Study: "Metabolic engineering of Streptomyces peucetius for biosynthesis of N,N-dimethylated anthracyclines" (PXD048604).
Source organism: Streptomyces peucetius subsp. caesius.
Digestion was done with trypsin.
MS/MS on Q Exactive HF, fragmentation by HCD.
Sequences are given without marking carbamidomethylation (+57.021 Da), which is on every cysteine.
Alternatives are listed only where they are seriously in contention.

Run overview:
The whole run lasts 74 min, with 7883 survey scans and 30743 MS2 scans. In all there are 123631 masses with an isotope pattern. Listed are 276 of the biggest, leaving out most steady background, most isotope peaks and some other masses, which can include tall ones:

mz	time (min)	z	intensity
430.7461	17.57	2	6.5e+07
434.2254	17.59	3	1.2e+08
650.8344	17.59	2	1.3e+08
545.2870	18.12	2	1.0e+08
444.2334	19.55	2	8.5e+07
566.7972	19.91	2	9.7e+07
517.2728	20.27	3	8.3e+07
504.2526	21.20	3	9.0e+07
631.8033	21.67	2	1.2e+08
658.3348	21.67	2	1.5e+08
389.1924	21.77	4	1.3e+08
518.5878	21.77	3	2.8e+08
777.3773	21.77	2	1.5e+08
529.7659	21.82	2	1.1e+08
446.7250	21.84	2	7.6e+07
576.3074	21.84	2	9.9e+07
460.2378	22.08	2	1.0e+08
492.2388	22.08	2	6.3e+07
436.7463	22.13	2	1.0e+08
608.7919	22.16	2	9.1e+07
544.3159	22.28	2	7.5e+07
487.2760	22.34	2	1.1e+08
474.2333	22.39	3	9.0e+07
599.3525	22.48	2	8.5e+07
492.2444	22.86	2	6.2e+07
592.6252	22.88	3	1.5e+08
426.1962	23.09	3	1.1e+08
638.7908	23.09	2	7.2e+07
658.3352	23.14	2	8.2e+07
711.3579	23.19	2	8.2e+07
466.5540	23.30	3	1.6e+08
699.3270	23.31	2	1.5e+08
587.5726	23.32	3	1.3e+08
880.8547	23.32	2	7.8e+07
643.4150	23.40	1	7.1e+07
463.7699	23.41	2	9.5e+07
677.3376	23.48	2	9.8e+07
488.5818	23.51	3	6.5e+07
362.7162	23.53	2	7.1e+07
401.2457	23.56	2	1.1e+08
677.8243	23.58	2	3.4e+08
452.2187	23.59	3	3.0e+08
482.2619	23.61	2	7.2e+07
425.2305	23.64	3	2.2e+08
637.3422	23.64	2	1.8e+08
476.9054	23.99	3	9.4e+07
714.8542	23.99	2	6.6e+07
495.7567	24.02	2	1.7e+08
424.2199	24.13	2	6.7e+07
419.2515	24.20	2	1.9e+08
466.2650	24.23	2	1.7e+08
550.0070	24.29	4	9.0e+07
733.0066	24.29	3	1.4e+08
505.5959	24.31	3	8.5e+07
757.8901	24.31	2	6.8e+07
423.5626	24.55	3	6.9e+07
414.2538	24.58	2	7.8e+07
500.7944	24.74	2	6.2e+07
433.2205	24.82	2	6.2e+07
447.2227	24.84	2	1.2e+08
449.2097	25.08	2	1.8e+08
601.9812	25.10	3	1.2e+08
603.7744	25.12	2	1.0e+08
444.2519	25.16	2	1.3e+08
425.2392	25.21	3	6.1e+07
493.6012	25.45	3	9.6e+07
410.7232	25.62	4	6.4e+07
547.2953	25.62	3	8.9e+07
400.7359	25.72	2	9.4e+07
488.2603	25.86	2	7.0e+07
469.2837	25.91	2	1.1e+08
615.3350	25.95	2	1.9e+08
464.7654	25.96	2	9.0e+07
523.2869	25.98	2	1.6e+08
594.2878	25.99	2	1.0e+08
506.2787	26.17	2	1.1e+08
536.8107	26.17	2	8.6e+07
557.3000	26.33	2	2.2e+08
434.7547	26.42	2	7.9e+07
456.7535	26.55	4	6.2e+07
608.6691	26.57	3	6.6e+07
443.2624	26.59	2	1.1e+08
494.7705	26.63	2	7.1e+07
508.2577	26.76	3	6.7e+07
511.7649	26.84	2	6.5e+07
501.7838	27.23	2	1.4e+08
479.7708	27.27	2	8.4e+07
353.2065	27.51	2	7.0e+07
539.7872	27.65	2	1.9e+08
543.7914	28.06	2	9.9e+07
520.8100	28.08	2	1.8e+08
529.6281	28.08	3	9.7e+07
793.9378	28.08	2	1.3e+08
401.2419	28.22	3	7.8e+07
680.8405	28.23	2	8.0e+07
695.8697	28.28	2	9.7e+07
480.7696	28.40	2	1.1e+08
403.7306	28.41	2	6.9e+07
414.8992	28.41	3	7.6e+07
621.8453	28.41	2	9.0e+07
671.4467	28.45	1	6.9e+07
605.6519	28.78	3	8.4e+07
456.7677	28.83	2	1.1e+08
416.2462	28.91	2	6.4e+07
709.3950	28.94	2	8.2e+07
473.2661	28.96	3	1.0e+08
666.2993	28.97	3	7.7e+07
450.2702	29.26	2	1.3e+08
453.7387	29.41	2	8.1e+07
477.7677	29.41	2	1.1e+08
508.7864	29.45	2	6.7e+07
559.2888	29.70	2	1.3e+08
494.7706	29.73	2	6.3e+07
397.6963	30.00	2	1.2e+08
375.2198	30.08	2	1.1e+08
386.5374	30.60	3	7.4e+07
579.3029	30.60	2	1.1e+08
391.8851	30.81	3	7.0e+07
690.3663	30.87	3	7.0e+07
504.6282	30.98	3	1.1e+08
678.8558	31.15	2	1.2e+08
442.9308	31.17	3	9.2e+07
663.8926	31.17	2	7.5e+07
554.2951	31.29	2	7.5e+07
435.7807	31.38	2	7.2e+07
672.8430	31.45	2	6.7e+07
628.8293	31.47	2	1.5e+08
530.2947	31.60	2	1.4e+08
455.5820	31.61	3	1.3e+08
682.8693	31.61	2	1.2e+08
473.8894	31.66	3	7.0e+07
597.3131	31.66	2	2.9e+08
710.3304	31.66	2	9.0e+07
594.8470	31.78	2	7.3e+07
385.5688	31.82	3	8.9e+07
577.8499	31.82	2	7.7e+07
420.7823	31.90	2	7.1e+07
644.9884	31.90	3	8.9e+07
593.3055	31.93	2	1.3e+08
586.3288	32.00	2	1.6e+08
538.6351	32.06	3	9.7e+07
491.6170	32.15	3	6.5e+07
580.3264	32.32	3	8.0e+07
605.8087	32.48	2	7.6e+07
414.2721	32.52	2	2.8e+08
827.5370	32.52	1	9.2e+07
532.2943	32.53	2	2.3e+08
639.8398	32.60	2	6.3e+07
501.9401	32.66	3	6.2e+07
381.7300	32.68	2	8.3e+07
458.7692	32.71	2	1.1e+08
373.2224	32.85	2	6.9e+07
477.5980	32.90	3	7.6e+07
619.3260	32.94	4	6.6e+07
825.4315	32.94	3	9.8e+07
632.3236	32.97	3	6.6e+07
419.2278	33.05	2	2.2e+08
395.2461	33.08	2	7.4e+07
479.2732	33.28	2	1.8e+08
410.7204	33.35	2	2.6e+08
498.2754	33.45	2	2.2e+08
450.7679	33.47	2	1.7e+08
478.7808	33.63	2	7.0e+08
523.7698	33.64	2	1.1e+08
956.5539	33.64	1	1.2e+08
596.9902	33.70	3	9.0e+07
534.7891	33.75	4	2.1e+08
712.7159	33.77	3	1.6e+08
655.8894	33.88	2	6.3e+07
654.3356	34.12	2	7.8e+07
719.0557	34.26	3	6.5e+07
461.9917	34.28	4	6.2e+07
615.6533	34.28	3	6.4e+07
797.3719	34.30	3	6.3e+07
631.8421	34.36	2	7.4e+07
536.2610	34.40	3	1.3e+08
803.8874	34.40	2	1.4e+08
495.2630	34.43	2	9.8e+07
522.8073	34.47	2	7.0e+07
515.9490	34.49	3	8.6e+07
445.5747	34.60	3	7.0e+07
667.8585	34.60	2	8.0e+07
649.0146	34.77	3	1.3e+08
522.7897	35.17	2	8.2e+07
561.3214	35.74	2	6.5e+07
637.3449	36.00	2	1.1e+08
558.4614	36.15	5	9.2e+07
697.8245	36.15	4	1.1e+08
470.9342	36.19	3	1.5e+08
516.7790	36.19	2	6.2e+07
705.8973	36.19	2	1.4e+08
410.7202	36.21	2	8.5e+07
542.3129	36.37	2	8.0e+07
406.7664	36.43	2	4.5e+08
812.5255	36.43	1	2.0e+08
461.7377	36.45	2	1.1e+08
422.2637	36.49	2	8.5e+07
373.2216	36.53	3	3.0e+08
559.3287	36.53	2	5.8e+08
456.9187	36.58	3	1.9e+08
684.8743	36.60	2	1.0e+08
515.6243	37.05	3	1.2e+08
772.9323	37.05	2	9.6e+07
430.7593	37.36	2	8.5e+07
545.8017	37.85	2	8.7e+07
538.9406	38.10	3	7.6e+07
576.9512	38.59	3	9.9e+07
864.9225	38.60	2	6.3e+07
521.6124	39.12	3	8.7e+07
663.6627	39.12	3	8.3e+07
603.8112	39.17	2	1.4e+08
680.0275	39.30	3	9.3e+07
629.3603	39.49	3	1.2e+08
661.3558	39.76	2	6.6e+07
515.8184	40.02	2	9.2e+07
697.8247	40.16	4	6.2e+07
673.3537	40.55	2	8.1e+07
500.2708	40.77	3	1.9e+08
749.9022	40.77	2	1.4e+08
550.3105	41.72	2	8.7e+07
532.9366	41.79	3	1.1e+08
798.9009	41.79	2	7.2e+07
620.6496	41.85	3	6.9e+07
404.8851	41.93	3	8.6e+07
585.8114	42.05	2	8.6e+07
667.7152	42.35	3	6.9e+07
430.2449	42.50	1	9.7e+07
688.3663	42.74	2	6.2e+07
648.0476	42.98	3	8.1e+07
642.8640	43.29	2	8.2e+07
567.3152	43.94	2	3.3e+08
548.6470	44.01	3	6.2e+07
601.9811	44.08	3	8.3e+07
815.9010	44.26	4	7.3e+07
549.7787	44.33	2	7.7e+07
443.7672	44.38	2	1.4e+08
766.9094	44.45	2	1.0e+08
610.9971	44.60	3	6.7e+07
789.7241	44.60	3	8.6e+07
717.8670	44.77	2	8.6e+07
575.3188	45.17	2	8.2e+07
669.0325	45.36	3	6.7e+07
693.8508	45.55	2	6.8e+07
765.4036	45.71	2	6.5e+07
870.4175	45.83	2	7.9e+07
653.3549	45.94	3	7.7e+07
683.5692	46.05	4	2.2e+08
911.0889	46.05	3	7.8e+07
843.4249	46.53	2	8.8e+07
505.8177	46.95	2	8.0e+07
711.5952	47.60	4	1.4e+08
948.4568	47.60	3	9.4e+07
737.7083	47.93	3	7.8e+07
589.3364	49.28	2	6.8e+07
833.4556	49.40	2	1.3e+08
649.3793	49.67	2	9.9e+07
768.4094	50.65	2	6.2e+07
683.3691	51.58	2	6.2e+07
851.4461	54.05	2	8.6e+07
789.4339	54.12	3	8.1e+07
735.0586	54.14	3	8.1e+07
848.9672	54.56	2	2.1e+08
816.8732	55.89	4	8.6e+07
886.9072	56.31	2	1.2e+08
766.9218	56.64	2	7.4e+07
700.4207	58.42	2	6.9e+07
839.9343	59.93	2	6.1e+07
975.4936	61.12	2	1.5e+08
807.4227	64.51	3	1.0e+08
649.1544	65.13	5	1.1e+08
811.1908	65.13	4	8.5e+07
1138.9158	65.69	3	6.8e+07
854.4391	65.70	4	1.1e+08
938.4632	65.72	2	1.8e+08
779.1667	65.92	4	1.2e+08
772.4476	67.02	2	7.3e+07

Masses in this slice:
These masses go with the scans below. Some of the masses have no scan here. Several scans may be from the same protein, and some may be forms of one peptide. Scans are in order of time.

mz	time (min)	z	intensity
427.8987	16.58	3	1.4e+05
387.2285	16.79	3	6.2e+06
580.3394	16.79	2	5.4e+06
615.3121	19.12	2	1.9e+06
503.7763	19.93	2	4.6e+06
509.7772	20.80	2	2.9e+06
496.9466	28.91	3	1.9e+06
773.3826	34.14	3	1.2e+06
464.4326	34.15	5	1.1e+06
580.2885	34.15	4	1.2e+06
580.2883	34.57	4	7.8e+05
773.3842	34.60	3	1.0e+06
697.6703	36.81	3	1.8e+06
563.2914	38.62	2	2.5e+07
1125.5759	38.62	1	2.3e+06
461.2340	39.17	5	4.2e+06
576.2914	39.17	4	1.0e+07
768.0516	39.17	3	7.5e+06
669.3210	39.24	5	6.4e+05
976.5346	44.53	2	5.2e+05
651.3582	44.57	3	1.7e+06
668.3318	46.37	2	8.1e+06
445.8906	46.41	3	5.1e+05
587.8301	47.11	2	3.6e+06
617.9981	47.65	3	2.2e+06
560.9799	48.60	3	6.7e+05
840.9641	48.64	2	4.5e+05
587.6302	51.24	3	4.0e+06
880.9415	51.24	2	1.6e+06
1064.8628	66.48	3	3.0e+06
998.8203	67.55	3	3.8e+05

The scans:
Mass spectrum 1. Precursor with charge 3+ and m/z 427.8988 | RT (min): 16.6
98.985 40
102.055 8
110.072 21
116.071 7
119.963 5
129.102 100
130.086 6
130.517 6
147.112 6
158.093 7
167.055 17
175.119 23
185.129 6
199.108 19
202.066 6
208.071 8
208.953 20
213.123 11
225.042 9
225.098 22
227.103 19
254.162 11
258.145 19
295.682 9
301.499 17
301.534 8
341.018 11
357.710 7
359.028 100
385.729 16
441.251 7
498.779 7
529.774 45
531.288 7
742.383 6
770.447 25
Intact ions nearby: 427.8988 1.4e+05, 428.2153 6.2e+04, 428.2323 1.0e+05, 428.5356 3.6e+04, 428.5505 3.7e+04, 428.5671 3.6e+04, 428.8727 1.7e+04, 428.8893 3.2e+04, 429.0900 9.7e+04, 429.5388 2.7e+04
Leading candidate: unassigned

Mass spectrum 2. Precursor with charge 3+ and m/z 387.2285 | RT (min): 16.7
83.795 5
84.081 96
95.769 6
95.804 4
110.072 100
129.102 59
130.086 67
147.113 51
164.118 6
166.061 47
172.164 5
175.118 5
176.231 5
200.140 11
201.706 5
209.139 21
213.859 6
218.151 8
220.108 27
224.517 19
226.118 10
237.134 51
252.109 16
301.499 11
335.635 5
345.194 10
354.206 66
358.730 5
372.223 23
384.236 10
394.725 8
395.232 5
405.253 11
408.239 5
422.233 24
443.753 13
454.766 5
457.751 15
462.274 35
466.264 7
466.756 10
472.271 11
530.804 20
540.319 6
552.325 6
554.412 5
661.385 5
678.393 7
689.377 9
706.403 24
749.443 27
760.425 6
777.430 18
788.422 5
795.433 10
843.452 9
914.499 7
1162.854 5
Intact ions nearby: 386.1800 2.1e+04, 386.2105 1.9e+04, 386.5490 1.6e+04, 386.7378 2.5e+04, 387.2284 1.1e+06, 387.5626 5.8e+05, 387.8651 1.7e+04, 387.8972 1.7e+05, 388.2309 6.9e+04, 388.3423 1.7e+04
Leading candidate: VHNLRPAPGAK [99%]
Matched peaks: imm H (110.072) | imm K-NH3 (84.081) | y1-NH3+ (130.086) | y10+++ (354.206) | y1-H2O+ (129.102) | b2+ (237.134) | y1+ (147.113) | y9++ (462.274) | y4+ (372.223) | a2+ (209.139) | y10++ (530.804) | y8++ (405.253) | y2-H2O+ (200.140) | APG internal (226.118) | NLR internal (384.236) | b7++ (394.725) | y2+ (218.151) | y6+ (540.319)

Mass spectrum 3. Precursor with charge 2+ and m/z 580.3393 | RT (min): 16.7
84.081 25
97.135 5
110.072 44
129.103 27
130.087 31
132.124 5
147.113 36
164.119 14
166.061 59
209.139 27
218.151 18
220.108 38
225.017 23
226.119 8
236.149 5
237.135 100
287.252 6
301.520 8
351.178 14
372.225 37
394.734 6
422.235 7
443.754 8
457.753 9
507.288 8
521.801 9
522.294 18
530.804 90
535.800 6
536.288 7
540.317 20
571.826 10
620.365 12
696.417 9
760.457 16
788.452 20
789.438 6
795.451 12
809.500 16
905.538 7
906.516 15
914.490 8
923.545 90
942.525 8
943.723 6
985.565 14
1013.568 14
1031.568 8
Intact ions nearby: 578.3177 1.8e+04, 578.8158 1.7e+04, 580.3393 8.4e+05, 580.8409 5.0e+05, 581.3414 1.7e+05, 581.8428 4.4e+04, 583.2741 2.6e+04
The same neutral mass as scan 2, at another charge and at about the same time. Shared peaks include that scan's b2+, b7++, y1+, y2+, y4+, y6+ and y10++.
Leading candidate: VHNLRPAPGAK [99%]
Matched peaks: b2+ (237.135) | y9+ (923.545) | y10++ (530.804) | imm H (110.072) | y4+ (372.225) | y1+ (147.113) | y1-NH3+ (130.087) | a2+ (209.139) | y1-H2O+ (129.103) | imm K-NH3 (84.081) | b7+ (788.452) | y6+ (540.317) | y10-NH3++ (522.294) | y2+ (218.151) | a7+ (760.457) | y8+ (809.500) | y9-NH3+ (906.516) | b3+ (351.178) | b10+ (1013.568) | b5+ (620.365) | parent-NH3++ (571.826) | y7+ (696.417) | b9+ (942.525) | b10++ (507.288) | APG internal (226.119) | b7++ (394.734)

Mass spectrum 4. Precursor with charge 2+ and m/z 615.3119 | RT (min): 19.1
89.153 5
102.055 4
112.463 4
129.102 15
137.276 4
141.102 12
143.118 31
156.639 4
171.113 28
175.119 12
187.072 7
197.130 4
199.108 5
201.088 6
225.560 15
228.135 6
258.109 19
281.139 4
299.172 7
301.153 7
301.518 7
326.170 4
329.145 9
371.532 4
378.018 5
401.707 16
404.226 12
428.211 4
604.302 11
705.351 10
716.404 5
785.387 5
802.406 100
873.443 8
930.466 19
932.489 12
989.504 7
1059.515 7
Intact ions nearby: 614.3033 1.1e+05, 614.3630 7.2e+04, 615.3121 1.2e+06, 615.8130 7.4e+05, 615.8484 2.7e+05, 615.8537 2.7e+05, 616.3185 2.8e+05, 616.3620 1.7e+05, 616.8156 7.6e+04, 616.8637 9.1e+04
Leading candidate: VAEGAPTAEGTAR [99%]
Matched peaks: y8+ (802.406) | a2+ (143.118) | b2+ (171.113) | y10+ (930.466) | AEG internal (258.109) | y8++ (401.707) | y1+ (175.119) | y4+ (404.226) | y6+ (604.302) | y7+ (705.351) | AEGA internal (329.145) | y9+ (873.443) | EG internal (187.072) | y11+ (1059.515) | AE internal (201.088) | PT internal (199.108) | y8-NH3+ (785.387) | imm E (102.055) | b5+ (428.211)

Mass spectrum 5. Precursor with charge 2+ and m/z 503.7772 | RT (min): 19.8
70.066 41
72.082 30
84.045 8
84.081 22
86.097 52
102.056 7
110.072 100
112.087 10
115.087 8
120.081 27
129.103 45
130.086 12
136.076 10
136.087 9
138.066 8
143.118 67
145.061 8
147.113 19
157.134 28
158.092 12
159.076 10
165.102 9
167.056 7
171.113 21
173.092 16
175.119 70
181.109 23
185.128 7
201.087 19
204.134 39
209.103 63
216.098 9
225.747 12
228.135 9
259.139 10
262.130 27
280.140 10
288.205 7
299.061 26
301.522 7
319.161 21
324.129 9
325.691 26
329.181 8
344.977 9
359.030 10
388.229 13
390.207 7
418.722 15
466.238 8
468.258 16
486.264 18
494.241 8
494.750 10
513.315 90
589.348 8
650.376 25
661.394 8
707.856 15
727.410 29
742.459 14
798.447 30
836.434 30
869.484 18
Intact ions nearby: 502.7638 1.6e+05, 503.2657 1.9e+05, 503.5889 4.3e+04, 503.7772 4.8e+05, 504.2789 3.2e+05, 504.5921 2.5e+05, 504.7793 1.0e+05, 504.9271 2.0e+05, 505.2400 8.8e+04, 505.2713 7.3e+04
Leading candidate: AVGEHPQLR [90%]
Matched peaks: imm H (110.072) | y4+ (513.315) | y1+ (175.119) | a2+ (143.118) | imm L/I (86.097) | imm P (70.066) | y7+ (836.434) | imm V (72.082) | y5++ (325.691) | y5+ (650.376) | b2+ (171.113) | y8++ (468.258) | y7++ (418.722) | y1-NH3+ (158.092) | imm R-NH3 (112.087) | b3+ (228.135) | GEH internal (324.129) | b5+ (494.241) | a5+ (466.238) | imm E-H2O (84.045) | imm E (102.056) | y2+ (288.205)

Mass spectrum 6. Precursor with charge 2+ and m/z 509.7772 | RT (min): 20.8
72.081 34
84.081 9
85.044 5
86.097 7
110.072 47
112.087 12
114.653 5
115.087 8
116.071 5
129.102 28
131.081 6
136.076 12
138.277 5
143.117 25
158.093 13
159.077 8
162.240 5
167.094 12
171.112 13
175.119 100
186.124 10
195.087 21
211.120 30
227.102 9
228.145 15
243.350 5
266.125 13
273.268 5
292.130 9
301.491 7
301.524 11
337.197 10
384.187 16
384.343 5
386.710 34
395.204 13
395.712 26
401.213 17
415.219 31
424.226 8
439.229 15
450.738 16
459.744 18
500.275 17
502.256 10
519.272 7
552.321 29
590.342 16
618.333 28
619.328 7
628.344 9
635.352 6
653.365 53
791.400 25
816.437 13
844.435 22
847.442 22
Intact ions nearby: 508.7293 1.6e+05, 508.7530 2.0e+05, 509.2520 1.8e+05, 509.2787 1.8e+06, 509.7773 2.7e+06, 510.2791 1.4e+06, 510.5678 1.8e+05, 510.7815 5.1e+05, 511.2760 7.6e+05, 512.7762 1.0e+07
Leading candidate: ARYQVPER [99%]
Matched peaks: y1+ (175.119) | imm V (72.081) | b2-NH3+ (211.120) | b5+ (618.333) | y6+ (791.400) | b7+ (844.435) | y3+ (401.213) | y4+ (500.275) | a5+ (590.342) | y3-NH3+ (384.187) | b2+ (228.145) | y1-NH3+ (158.093) | a7+ (816.437) | imm R-NH3 (112.087) | imm Y (136.076) | y5+ (628.344) | b4+ (519.272)

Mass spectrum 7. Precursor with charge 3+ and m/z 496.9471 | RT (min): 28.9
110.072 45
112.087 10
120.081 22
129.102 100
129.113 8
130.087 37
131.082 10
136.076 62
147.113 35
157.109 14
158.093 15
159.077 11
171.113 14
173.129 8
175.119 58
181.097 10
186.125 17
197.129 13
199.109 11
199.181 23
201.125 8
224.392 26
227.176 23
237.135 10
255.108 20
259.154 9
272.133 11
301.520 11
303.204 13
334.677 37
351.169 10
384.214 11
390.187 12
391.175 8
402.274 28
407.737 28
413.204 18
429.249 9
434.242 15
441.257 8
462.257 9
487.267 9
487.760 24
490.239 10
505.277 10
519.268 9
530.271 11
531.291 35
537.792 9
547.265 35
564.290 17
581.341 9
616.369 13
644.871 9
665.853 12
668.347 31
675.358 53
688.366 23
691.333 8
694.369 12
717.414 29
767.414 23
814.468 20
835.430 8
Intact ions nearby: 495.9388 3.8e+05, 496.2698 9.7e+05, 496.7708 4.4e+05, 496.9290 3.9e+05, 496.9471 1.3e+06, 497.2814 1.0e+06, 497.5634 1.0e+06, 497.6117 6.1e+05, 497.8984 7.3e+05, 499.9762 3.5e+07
Leading candidate: DRFAGKPTVDVGVK [99%]
Matched peaks: y1-H2O+ (129.102) | b6+ (675.358) | y1-NH3+ (130.087) | b5+ (547.265) | y1+ (147.113) | y7+ (717.414) | y8++ (407.737) | y4+ (402.274) | imm F (120.081) | y8+ (814.468) | b2-NH3+ (255.108) | PTVD internal (413.204) | y6+ (616.369) | y3+ (303.204) | b2+ (272.133) | b4+ (490.239) | imm R-NH3 (112.087) | a5+ (519.268) | y5++ (259.154) | imm R (129.113)

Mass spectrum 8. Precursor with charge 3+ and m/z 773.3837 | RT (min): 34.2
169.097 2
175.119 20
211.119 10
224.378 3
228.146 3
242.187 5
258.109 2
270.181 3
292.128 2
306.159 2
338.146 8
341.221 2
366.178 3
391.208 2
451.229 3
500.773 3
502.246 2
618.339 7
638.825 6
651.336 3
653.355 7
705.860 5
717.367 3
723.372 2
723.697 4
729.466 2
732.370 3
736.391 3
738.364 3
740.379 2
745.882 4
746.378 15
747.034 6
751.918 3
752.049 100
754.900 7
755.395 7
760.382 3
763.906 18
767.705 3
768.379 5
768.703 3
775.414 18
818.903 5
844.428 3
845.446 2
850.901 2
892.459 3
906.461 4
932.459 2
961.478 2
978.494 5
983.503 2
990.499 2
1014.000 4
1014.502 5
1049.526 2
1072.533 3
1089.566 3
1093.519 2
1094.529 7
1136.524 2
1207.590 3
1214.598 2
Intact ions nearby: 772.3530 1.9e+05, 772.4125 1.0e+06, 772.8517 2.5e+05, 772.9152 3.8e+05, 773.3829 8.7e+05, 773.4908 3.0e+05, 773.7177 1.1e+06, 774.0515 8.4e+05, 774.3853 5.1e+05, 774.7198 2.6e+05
Compared with scan 6, the neutral mass is about 1299.59 Da heavier. Recurring here: that scan's b2+, b5+, b7+ and y1+.
Leading candidate: ARYQVPERFEGGQM[+15.9949]PLHMR [99%]
Matched peaks: parent-CH4SO+++ (752.049) | y1+ (175.119) | b2-NH3+ (211.119) | y5+ (653.355) | b5+ (618.339) | b10++ (638.825) | y14-CH4SO++ (818.903) | y9-CH4SO+ (978.494) | b2+ (228.146) | b8++ (500.773) | y6-CH4SO+ (736.391) | parent-NH3+++ (767.705) | b7+ (844.428) | y2+ (306.159) | b3+ (391.208) | b8-NH3+ (983.503) | y14++ (850.901) | b4-NH3+ (502.246)

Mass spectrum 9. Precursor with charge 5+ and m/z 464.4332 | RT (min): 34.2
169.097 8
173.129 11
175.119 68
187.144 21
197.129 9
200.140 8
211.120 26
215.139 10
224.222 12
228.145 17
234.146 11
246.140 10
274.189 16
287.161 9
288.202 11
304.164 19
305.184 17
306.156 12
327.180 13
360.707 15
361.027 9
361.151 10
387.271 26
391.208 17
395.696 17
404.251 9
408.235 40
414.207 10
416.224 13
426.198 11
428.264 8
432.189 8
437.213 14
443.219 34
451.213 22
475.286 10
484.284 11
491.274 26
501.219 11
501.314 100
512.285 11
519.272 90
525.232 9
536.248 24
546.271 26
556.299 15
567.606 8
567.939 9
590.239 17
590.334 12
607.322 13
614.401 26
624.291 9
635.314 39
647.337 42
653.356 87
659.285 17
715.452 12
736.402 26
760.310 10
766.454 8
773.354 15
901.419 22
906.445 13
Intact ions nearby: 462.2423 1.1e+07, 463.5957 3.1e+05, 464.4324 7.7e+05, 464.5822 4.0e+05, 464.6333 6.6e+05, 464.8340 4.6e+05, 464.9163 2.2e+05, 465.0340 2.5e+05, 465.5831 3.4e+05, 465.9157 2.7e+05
Same neutral mass as scan 8, in a different charge state and at about the same time. Recurring here: that scan's b2+, b3+, y1+, y2+ and y5+.
Leading candidate: ARYQVPERFEGGQM[+15.9949]PLHMR [99%]
Matched peaks: b4+ (519.272) | y5+ (653.356) | y1+ (175.119) | y3+ (443.219) | b2-NH3+ (211.120) | a4+ (491.274) | b3+ (391.208) | b2+ (228.145) | y4+ (556.299) | y5++ (327.180) | y2+ (306.156) | y3-NH3+ (426.198) | b7-NH3++ (414.207) | y14+++ 13C (567.939) | y14+++ (567.606)

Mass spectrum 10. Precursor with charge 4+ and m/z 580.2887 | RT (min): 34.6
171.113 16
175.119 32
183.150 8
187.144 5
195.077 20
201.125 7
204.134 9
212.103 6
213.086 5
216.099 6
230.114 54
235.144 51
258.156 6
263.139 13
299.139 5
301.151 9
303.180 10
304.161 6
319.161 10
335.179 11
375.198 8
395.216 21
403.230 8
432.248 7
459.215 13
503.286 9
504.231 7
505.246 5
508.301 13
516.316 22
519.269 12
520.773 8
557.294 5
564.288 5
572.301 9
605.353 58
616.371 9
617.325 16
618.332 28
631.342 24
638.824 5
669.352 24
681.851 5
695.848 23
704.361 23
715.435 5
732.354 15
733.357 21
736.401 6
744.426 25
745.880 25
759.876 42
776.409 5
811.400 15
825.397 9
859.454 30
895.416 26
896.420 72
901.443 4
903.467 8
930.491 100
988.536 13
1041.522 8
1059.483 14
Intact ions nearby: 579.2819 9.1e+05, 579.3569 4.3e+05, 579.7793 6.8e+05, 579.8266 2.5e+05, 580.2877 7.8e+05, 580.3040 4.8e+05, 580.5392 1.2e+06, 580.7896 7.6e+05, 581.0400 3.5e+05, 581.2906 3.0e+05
The same neutral mass as scan 8, in a different charge state and at about the same time. A modification may sit on another residue here, which would move the fragments between the two sites. The peaks in common include scan 8's b5+, b10++ and y1+.
Leading candidate: ARYQVPERFEGGQMPLHM[+15.9949]R [99%]
Matched peaks: y5-CH4SO+ (605.353) | y3++ (230.114) | b13++ (759.876) | y1+ (175.119) | b5+ (618.332) | y5+ (669.352) | b12++ (695.848) | y3-CH4SO+ (395.216) | y4-CH4SO+ (508.301) | y3+ (459.215) | b4+ (519.269) | y5++ (335.179) | y5-CH4SO++ (303.180) | y4+ (572.301) | b14++ (825.397) | y2-CH4SO+ (258.156) | b10++ (638.824) | parent-CH4SO++++ (564.288)
Probably co-isolated: VYYDLEAER/2 at m/z 579.28, with b2+ (263.139) | y2+ (304.161) | y3+ (375.198) | y5+ (617.325) | y6+ (732.354) | y7+ (895.416)

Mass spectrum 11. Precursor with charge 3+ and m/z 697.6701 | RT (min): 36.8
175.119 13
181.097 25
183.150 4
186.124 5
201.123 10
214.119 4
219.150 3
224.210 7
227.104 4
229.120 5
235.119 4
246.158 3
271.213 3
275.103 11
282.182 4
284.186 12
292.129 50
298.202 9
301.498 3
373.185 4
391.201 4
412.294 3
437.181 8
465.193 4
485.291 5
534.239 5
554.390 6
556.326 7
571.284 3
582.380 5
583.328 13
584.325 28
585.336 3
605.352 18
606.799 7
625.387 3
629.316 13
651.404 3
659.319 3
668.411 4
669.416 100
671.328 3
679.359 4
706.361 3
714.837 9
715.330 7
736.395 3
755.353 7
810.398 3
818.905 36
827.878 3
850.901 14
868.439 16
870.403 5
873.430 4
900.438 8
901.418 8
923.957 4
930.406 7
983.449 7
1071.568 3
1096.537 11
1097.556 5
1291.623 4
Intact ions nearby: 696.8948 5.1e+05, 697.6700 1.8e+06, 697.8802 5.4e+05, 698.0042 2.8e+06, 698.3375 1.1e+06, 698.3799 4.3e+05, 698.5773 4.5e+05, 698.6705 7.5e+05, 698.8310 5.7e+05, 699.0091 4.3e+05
Compared with scan 10, the neutral mass is about 227.14 Da lighter. Recurring here: scan 10's y1+. Shifted by that mass: scan 10's b4+ to 292.129 (b2+ here), b5+ to 391.201 (b3+ here).
Leading candidate: YQVPERFEGGQM[+15.9949]PLHMR [65%]; else YQVPERFEGGQMPLHM[+15.9949]R [25%]
Matched peaks for the first candidate: b2+ (292.129) | y14-CH4SO++ (818.905) | y15-CH4SO++ (868.439) | y14++ (850.901) | y1+ (175.119) | b2-NH3+ (275.103) | y15++ (900.438) | b3+ (391.201) | b11+ (1291.623) | b3-H2O+ (373.185) | y6-CH4SO+ (736.395)

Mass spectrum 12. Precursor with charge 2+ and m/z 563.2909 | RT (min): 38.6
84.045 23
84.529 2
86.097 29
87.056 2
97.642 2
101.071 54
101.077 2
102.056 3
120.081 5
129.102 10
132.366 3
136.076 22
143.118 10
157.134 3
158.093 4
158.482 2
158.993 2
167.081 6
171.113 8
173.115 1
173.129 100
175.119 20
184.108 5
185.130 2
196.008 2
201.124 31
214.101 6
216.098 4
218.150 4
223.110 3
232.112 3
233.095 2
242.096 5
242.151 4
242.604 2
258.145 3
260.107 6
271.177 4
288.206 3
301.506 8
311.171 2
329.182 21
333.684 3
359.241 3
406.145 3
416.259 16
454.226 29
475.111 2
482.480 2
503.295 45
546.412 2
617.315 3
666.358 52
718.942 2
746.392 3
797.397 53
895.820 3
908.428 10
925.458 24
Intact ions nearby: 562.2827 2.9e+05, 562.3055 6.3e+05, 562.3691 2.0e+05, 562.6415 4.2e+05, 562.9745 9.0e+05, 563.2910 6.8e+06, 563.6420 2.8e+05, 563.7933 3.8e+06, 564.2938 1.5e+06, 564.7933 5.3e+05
Leading candidate: SLQMYSGALR [99%]
Matched peaks: a2+ (173.129) | imm Q (101.071) | y7+ (797.397) | y6+ (666.358) | y5+ (503.295) | b2+ (201.124) | imm L/I (86.097) | y8-H2O++ (454.226) | y8+ (925.458) | imm Q-NH3 (84.045) | imm Y (136.076) | b3+ (329.182) | y1+ (175.119) | y4+ (416.259) | y8-NH3+ (908.428) | QM internal (260.107) | y2-NH3+ (271.177) | y1-NH3+ (158.093) | LQ internal (242.151) | SGA internal (216.098) | QM-CO internal (232.112) | AL-CO internal (157.134) | y2+ (288.206) | y3+ (359.241) | y6++ (333.684) | b3-H2O+ (311.171) | AL internal (185.130)

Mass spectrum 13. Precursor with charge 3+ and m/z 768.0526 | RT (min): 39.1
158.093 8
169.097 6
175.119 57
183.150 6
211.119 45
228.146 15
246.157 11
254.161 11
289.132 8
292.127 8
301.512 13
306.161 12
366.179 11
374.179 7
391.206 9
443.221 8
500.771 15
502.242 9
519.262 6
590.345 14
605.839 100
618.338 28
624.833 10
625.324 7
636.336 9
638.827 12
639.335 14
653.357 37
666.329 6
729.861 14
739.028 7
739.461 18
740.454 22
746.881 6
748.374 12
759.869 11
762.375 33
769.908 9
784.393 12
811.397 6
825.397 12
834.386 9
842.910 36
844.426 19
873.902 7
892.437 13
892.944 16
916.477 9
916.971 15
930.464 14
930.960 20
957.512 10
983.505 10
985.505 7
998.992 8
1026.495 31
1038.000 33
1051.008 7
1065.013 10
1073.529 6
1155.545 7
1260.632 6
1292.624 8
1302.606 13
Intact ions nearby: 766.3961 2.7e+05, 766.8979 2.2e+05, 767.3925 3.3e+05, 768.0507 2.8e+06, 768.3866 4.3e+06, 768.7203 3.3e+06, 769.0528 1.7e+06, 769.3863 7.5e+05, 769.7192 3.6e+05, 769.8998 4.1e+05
Compared with scan 10, the neutral mass is about 15.99 Da lighter. Recurring here: that scan's b4+, b5+, b10++, b13++, b14++ and y1+. Moved by the same mass: scan 10's y3+ to 443.221, y5+ to 653.357.
Leading candidate: ARYQVPERFEGGQMPLHMR [99%]
Matched peaks: y1+ (175.119) | b2-NH3+ (211.119) | y5+ (653.357) | y14++ (842.910) | parent-NH3+++ (762.375) | y17++ (1038.000) | y9+ (1026.495) | b5+ (618.338) | b16++ 13C (930.960) | b7+ (844.426) | y15++ 13C (892.944) | b8++ (500.771) | b2+ (228.146) | y12++ (729.861) | b16++ (930.464) | a5+ (590.345) | b10++ 13C (639.335) | y15++ (892.437) | y11+ (1302.606) | b14++ (825.397) | y6+ (784.393) | b10++ (638.827) | y2+ (306.161) | b13++ (759.869) | b8-NH3+ (983.505) | b3+ (391.206) | y5-NH3+ (636.336) | y14-NH3++ (834.386) | b4-NH3+ (502.242) | y3+ (443.221) | y1-NH3+ (158.093) | b17++ (998.992) | YQ internal (292.127) | y2-NH3+ (289.132) | y10+ (1155.545) | b3-NH3+ (374.179) | b4+ (519.262)

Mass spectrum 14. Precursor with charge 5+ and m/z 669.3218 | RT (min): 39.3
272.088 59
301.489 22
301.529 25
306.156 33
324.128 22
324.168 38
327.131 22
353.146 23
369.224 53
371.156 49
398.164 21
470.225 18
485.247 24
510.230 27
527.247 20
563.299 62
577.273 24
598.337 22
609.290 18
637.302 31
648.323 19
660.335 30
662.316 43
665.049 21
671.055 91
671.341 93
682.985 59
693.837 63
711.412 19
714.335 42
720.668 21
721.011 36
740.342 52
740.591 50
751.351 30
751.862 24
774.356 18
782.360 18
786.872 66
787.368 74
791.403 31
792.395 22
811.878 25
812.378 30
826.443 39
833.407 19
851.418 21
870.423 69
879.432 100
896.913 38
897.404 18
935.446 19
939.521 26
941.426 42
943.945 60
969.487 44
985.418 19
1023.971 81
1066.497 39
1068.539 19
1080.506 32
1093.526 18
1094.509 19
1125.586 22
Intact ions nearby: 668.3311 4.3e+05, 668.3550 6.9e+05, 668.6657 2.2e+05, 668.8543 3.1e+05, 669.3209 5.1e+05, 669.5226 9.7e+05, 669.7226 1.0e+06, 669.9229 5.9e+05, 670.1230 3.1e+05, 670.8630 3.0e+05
Leading candidate: VVSVHADTTDSAICEGKADIGYYEQTSGGRR [90%]
Matched peaks: y16++ (879.432) | y18++ (1023.971) | y14++ 13C (787.368) | y16-H2O++ (870.423) | y14++ (786.872) | y12++ (693.837) | y17++ (943.945) | y18+++ (682.985) | SVH internal (324.168) | SVH-H2O internal (306.156) | y19++ (1080.506) | b8-H2O+ (791.403) | y11++ (637.302) | y13++ (751.351) | HAD internal (324.128) | y19+++ (720.668) | y9++ (527.247) | y17-NH3++ (935.446) | b11-H2O+ (1094.509)

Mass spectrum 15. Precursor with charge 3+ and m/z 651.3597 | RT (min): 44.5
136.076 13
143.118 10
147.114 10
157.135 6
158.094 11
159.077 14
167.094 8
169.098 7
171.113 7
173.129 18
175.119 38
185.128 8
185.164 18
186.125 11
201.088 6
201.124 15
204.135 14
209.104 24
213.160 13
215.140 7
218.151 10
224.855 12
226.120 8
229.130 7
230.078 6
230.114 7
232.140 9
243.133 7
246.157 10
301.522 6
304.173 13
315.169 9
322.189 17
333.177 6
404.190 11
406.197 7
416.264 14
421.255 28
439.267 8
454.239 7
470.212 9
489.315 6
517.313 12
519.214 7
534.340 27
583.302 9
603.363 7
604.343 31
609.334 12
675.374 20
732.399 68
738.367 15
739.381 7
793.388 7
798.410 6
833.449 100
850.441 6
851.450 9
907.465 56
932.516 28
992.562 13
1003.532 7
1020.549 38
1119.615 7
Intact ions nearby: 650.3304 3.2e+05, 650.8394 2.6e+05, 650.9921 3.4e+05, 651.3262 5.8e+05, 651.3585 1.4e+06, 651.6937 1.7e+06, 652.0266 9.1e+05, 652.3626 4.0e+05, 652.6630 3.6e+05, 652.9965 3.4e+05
Leading candidate: HALVLSNDGLVTGASTGLAR [99%]
Matched peaks: y9+ (833.449) | y8+ (732.399) | b9+ (907.465) | b10+ (1020.549) | y1+ (175.119) | y6+ (604.343) | b4+ (421.255) | y10+ (932.516) | b5+ (534.340) | b2+ (209.104) | y7+ (675.374) | LS-CO internal (173.129) | LV-CO internal (185.164) | b3+ (322.189) | LS internal (201.124) | TG internal (159.077) | y4+ (416.264) | b3-H2O+ (304.173) | LV internal (213.160) | y5+ (517.313) | y13++ (609.334) | y1-NH3+ (158.094) | y2+ (246.157) | GL-CO internal (143.118) | LSN internal (315.169) | AL internal (185.128) | GL internal (171.113) | TGA internal (230.114) | b9++ (454.239) | y2-NH3+ (229.130) | b10-NH3+ (1003.532) | b11+ (1119.615) | b6-H2O+ (603.363) | b8+ (850.441) | AL-CO internal (157.135) | ND internal (230.078)

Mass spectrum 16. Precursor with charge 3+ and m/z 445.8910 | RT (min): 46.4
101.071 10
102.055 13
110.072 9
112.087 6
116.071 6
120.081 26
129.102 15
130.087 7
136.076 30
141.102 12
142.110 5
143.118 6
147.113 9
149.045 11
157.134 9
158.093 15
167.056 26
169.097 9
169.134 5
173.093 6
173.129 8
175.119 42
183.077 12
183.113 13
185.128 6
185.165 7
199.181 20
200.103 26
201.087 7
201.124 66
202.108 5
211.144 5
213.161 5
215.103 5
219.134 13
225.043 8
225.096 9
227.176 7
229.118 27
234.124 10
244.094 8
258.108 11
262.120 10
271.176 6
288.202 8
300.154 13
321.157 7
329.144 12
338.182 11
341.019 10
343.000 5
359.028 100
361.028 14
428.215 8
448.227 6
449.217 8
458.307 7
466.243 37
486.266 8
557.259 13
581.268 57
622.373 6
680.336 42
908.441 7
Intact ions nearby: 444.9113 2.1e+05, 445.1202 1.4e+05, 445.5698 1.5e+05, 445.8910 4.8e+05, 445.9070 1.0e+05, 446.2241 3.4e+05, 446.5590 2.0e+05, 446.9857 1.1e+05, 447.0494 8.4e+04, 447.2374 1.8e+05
Leading candidate: DLAQEVVDQYR [99%]
Matched peaks: a2+ (201.124) | y4+ (581.268) | y1+ (175.119) | y5+ (680.336) | y3+ (466.243) | imm Y (136.076) | b2+ (229.118) | AQ internal (200.103) | y1-NH3+ (158.093) | b5+ (557.259) | imm E (102.055) | b3+ (300.154) | AQE internal (329.144) | QE internal (258.108) | y2+ (338.182) | imm Q (101.071) | LA-CO internal (157.134) | y3-NH3+ (449.217) | b4+ (428.215) | DQ internal (244.094) | y2-NH3+ (321.157) | y7+ (908.441) | y3-H2O+ (448.227) | LA internal (185.128) | imm R-NH3 (112.087) | VD internal (215.103)

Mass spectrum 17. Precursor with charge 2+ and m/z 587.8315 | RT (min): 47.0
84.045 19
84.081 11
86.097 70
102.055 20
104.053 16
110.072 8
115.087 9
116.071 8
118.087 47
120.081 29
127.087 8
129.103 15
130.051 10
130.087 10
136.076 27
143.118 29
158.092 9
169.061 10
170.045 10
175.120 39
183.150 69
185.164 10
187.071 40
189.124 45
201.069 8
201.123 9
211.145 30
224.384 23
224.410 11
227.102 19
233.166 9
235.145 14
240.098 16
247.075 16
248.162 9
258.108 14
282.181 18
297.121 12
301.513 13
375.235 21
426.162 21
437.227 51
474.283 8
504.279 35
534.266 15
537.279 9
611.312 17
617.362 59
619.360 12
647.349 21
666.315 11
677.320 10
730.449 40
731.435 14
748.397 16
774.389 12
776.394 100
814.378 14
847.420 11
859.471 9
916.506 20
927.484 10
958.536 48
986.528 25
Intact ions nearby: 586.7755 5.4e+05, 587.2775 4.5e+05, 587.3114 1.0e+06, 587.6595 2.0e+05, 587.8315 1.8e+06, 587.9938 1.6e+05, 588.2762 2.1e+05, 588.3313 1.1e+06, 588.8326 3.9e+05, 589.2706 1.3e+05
Leading candidate: VYRDLEPLAV [98%]
Matched peaks: b6+ (776.394) | imm L/I (86.097) | b7++ (437.227) | a8+ (958.536) | y1+ (118.087) | y2+ (189.124) | imm Y (136.076) | b8+ (986.528) | b5+ (647.349) | imm E (102.055) | imm E-H2O (84.045) | PLA internal (282.181) | a6+ (748.397) | b4+ (534.266) | a2+ (235.145) | a5+ (619.360)
Probably co-isolated: EGAGELLESIR/2 at m/z 587.31, with y1+ (175.120) | b2+ (187.071) | b3+ (258.108) | y3+ (375.235) | y4+ (504.279) | y5+ (617.362) | y6+ (730.449) | y8+ (916.506)

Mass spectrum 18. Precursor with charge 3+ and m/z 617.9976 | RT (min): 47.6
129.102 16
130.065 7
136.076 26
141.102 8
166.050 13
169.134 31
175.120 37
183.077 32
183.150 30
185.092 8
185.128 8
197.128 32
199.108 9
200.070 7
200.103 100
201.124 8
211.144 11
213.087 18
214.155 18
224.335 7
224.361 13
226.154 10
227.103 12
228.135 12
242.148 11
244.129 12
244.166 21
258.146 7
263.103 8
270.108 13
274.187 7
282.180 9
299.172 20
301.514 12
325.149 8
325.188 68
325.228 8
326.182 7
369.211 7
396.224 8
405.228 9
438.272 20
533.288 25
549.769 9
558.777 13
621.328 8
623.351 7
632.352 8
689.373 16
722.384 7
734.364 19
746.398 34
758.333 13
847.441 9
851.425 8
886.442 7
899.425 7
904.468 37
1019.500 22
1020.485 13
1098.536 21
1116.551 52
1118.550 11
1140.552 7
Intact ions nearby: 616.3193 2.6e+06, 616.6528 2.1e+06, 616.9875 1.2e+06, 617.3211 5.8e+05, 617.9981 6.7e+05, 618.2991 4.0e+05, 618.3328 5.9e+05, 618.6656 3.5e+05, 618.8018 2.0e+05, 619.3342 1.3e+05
Leading candidate: AQVPVQLPDGTGGVQMVR [99%]
Matched peaks: b2+ (200.103) | QVP internal (325.188) | y11+ (1116.551) | y1+ (175.120) | y9+ (904.468) | y7+ (746.398) | VP internal (197.128) | b2-NH3+ (183.077) | VP-CO internal (169.134) | LP-CO internal (183.150) | y4+ (533.288) | y10+ (1019.500) | y11-H2O+ (1098.536) | b3+ (299.172) | PVQL internal (438.272) | QL-CO internal (214.155) | PD internal (213.087) | y6+ (689.373) | y11++ (558.777) | PDG internal (270.108) | QV internal (228.135) | LP internal (211.144) | QL internal (242.148) | y3+ (405.228) | y11-H2O++ (549.769) | y8+ (847.441) | y5+ (632.352) | b4+ (396.224) | PD-CO internal (185.092) | b6+ (623.351) | y2+ (274.187)

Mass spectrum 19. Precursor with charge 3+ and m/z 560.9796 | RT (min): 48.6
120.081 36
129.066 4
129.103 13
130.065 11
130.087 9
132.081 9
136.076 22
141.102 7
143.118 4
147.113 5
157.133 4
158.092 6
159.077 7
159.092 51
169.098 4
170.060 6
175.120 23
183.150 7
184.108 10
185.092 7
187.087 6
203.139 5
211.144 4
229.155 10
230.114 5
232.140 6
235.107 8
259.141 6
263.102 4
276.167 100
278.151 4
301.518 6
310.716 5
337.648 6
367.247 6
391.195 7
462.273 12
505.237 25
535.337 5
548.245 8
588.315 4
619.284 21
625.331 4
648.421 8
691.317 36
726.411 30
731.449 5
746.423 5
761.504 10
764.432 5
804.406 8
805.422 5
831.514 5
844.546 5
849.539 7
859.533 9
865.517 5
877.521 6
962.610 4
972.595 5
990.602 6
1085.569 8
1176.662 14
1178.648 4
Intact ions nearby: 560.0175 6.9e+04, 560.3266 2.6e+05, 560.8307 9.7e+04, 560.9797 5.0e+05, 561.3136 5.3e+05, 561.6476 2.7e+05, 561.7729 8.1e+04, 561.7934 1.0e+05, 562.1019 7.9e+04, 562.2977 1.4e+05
Leading candidate: AGTPLRPALLWNDTR [99%]
Matched peaks: y2+ (276.167) | imm W (159.092) | y5+ (691.317) | y12++ (726.411) | y4+ (505.237) | y1+ (175.120) | PLRPAL internal (648.421) | y9+ (1085.569) | y6+ (804.406) | GT internal (159.077) | y3+ (391.195) | PA-CO internal (141.102) | PL-CO internal (183.150) | b9+ (877.521) | y2-NH3+ (259.141) | PLR internal (367.247) | y1-NH3+ (158.092) | b10+ (990.602) | y5-NH3++ (337.648) | b10-H2O+ (972.595) | b8-H2O+ (746.423) | PLRPA internal (535.337) | b3+ (230.114) | b8+ (764.432) | a10+ (962.610) | PL internal (211.144) | b2+ (129.066) | PA internal (169.098)

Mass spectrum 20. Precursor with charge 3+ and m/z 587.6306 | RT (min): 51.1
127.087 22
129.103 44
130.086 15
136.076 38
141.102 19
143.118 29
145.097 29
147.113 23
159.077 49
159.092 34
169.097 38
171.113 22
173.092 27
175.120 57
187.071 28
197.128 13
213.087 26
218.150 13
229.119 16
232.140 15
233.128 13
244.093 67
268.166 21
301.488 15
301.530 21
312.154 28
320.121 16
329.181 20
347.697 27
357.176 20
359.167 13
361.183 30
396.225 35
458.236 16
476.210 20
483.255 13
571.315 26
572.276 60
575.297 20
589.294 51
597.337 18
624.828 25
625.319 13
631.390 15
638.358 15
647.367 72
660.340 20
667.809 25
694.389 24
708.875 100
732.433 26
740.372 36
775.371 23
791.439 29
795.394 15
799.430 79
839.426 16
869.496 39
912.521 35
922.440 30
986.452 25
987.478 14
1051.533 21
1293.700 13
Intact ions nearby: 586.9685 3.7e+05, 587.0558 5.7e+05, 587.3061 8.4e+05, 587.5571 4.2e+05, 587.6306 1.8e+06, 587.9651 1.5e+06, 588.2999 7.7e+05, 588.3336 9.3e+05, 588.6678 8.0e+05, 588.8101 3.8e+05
Leading candidate: ARATGDPAVFWLDEGR [99%]
Matched peaks: b6+ (572.276) | y1+ (175.120) | y5+ (589.294) | b8+ (740.372) | imm W (159.092) | y3+ (361.183) | y7+ (922.440) | y6+ (775.371) | PAV internal (268.166) | y4+ (476.210) | b9+ (839.426) | y2+ (232.140)
Probably co-isolated: DAGLLPDVLHTSLQKR/3 at m/z 588.33, with b2+ (187.071) | b3+ (244.093) | b4+ (357.176) | y5+ (631.390) | y6+ (732.433) | y7+ (869.496)

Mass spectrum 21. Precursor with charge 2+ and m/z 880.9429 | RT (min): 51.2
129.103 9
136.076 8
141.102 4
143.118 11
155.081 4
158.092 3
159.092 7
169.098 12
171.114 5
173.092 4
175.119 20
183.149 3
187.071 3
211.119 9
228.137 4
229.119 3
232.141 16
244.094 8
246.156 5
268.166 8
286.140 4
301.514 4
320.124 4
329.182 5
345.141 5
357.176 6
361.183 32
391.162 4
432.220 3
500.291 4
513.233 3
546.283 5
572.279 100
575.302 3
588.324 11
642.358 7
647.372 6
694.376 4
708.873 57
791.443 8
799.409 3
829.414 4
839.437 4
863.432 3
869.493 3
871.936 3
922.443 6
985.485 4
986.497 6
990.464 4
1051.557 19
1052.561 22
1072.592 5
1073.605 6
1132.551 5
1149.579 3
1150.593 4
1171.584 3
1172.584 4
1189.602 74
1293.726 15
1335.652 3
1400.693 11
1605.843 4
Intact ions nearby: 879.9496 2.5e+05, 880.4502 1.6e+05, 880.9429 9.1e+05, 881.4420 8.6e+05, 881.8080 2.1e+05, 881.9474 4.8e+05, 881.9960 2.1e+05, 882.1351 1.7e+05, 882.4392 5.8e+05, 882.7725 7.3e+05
The same neutral mass as scan 20, at another charge and at about the same time. Shared peaks include that scan's b6+, b9+, y1+, y2+, y3+ and y7+.
Leading candidate: ARATGDPAVFWLDEGR [90%]
Matched peaks: b6+ (572.279) | y10+ (1189.602) | y3+ (361.183) | y1+ (175.119) | y2+ (232.141) | PA internal (169.098) | b13+ (1400.693) | AV-CO internal (143.118) | b2-NH3+ (211.119) | PAV internal (268.166) | imm W (159.092) | b10+ (986.497) | y7+ (922.443) | AV internal (171.114) | ATGD internal (345.141) | PA-CO internal (141.102) | AT internal (173.092) | b9+ (839.437) | AT-H2O internal (155.081) | b11+ (1172.584) | y1-NH3+ (158.092) | parent-H2O++ (871.936) | y10-H2O+ (1171.584) | EG internal (187.071) | LD internal (229.119)

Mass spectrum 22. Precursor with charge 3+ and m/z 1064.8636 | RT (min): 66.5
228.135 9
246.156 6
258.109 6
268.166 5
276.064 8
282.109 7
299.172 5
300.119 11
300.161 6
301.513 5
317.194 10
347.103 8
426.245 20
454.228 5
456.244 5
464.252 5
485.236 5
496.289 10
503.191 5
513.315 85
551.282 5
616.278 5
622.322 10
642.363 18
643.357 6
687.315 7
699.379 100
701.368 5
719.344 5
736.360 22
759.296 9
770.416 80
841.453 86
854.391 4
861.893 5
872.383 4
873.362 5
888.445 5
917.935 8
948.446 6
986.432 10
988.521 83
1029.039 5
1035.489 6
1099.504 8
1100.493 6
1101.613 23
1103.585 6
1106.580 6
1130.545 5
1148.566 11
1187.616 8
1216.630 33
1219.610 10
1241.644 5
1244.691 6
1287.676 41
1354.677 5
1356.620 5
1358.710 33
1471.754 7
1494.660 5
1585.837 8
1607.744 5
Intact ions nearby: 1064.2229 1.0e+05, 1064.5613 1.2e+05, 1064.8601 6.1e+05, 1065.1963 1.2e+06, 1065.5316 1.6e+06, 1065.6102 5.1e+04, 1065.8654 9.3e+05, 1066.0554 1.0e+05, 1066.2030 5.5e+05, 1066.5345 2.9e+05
Leading candidate: AKYTSANPDSLACDLNLAADLFAAGEPVAAR [99%]
Matched peaks: y7+ (699.379) | y9+ (841.453) | y5+ (513.315) | y10+ (988.521) | y8+ (770.416) | y13+ (1287.676) | y14+ (1358.710) | y12+ (1216.630) | y11+ (1101.613) | b7+ (736.360) | y6+ (642.363) | b11+ (1148.566) | PDS internal (300.119) | b12+ (1219.610) | b6+ (622.322) | y3+ (317.194) | y5-NH3+ (496.289) | LN internal (228.135) | CD internal (276.064) | b17++ (917.935) | ACD internal (347.103) | y16+ (1585.837) | PDS-H2O internal (282.109) | y2+ (246.156) | b9+ (948.446) | b10+ (1035.489) | AAD internal (258.109) | DLNL internal (456.244) | b5+ (551.282) | NLA internal (299.172) | b4+ (464.252) | b15+ (1607.744) | CDLN internal (503.191) | b14+ (1494.660) | b7-NH3+ (719.344) | PVA internal (268.166) | b11-H2O+ (1130.545)

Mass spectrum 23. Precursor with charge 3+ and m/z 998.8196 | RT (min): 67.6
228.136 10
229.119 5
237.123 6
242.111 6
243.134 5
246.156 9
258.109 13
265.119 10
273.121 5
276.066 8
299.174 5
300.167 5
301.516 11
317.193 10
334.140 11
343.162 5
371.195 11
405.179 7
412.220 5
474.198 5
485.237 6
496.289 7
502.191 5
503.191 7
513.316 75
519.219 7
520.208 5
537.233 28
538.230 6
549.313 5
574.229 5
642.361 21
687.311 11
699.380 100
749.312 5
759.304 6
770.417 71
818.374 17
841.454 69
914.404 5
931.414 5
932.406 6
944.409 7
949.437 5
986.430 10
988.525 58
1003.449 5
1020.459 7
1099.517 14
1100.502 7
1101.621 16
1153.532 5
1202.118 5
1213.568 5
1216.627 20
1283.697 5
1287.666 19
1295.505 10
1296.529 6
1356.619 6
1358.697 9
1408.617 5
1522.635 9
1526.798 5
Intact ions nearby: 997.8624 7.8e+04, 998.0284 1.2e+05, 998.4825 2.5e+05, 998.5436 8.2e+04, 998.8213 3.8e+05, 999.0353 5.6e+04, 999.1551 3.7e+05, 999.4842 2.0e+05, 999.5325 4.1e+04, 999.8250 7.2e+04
Leading candidate: YTSANPDSLACDLNLAADLFAAGEPVAAR via the M+1 peak [99%]
Matched peaks: y7+ (699.380) | y5+ (513.316) | y8+ (770.417) | y9+ (841.454) | y10+ (988.525) | b5+ (537.233) | y6+ (642.361) | y12+ (1216.627) | y13+ (1287.666) | y11+ (1101.621) | AAD internal (258.109) | b3-H2O+ (334.140) | LAAD internal (371.195) | LN internal (228.136) | y3+ (317.193) | b12+ (1295.505) | b2+ (265.119) | b14+ (1522.635) | y2+ (246.156) | y14+ (1358.697) | CD internal (276.066) | b4-H2O+ (405.179) | b10+ (1020.459) | CDLN internal (503.191) | b5-H2O+ (519.219) | y5-NH3+ (496.289) | a2+ (237.123) | b9-NH3+ (932.406) | NLA internal (299.174) | DL internal (229.119) | b9+ (949.437) | DLN internal (343.162) | b5-NH3+ (520.208) | b10-NH3+ (1003.449) | b7+ (749.312) | b13+ (1408.617) | SAN internal (273.121) | y9-H2O++ (412.220) | b9-H2O+ (931.414) | y3-NH3+ (300.167)

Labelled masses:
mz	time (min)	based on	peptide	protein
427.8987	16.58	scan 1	unknown	-
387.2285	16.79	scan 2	VHNLRPAPGAK	rplO
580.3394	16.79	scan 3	VHNLRPAPGAK	rplO
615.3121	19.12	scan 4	VAEGAPTAEGTAR	-
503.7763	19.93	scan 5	AVGEHPQLR	-
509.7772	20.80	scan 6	ARYQVPER	rplO
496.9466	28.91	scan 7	DRFAGKPTVDVGVK	-
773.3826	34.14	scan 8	ARYQVPERFEGGQM[+15.9949]PLHMR	rplO
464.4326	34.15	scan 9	ARYQVPERFEGGQM[+15.9949]PLHMR	rplO
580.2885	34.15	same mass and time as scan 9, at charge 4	ARYQVPERFEGGQM[+15.9949]PLHMR	rplO
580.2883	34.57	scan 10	ARYQVPERFEGGQMPLHM[+15.9949]R	rplO
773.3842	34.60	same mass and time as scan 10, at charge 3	ARYQVPERFEGGQMPLHM[+15.9949]R	rplO
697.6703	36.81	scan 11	YQVPERFEGGQM[+15.9949]PLHMR (site uncertain)	rplO
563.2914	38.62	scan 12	SLQMYSGALR	-
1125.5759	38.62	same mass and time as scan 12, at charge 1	SLQMYSGALR	-
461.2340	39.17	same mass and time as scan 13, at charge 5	ARYQVPERFEGGQMPLHMR	rplO
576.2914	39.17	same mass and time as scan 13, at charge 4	ARYQVPERFEGGQMPLHMR	rplO
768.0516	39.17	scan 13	ARYQVPERFEGGQMPLHMR	rplO
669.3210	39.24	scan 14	VVSVHADTTDSAICEGKADIGYYEQTSGGRR	-
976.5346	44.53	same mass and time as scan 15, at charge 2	HALVLSNDGLVTGASTGLAR	-
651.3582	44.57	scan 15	HALVLSNDGLVTGASTGLAR	-
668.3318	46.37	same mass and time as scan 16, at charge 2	DLAQEVVDQYR	fxsT
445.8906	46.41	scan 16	DLAQEVVDQYR	fxsT
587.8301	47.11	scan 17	VYRDLEPLAV	fxsT
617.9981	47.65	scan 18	AQVPVQLPDGTGGVQMVR	-
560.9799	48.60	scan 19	AGTPLRPALLWNDTR	-
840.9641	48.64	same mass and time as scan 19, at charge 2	AGTPLRPALLWNDTR	-
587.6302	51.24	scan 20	ARATGDPAVFWLDEGR	-
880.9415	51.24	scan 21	ARATGDPAVFWLDEGR	-
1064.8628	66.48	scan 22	AKYTSANPDSLACDLNLAADLFAAGEPVAAR	fxsT
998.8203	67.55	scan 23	YTSANPDSLACDLNLAADLFAAGEPVAAR via the M+1 peak	fxsT

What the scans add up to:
- Scans 2, 3, 6, 8, 9, 10, 11 and 13: 4 peptides of Large ribosomal subunit protein uL15 (rplO, A0ABY6IAZ9). These scans cover residues 9-19 and 45-63 of its 151 residues.
- Scans 16, 17, 22 and 23: 4 peptides of FxSxx-COOH system tetratricopeptide repeat protein (fxsT, A0ABY6I2X8). These scans cover residues 1118-1159 and 1304-1313 of its 1313 residues.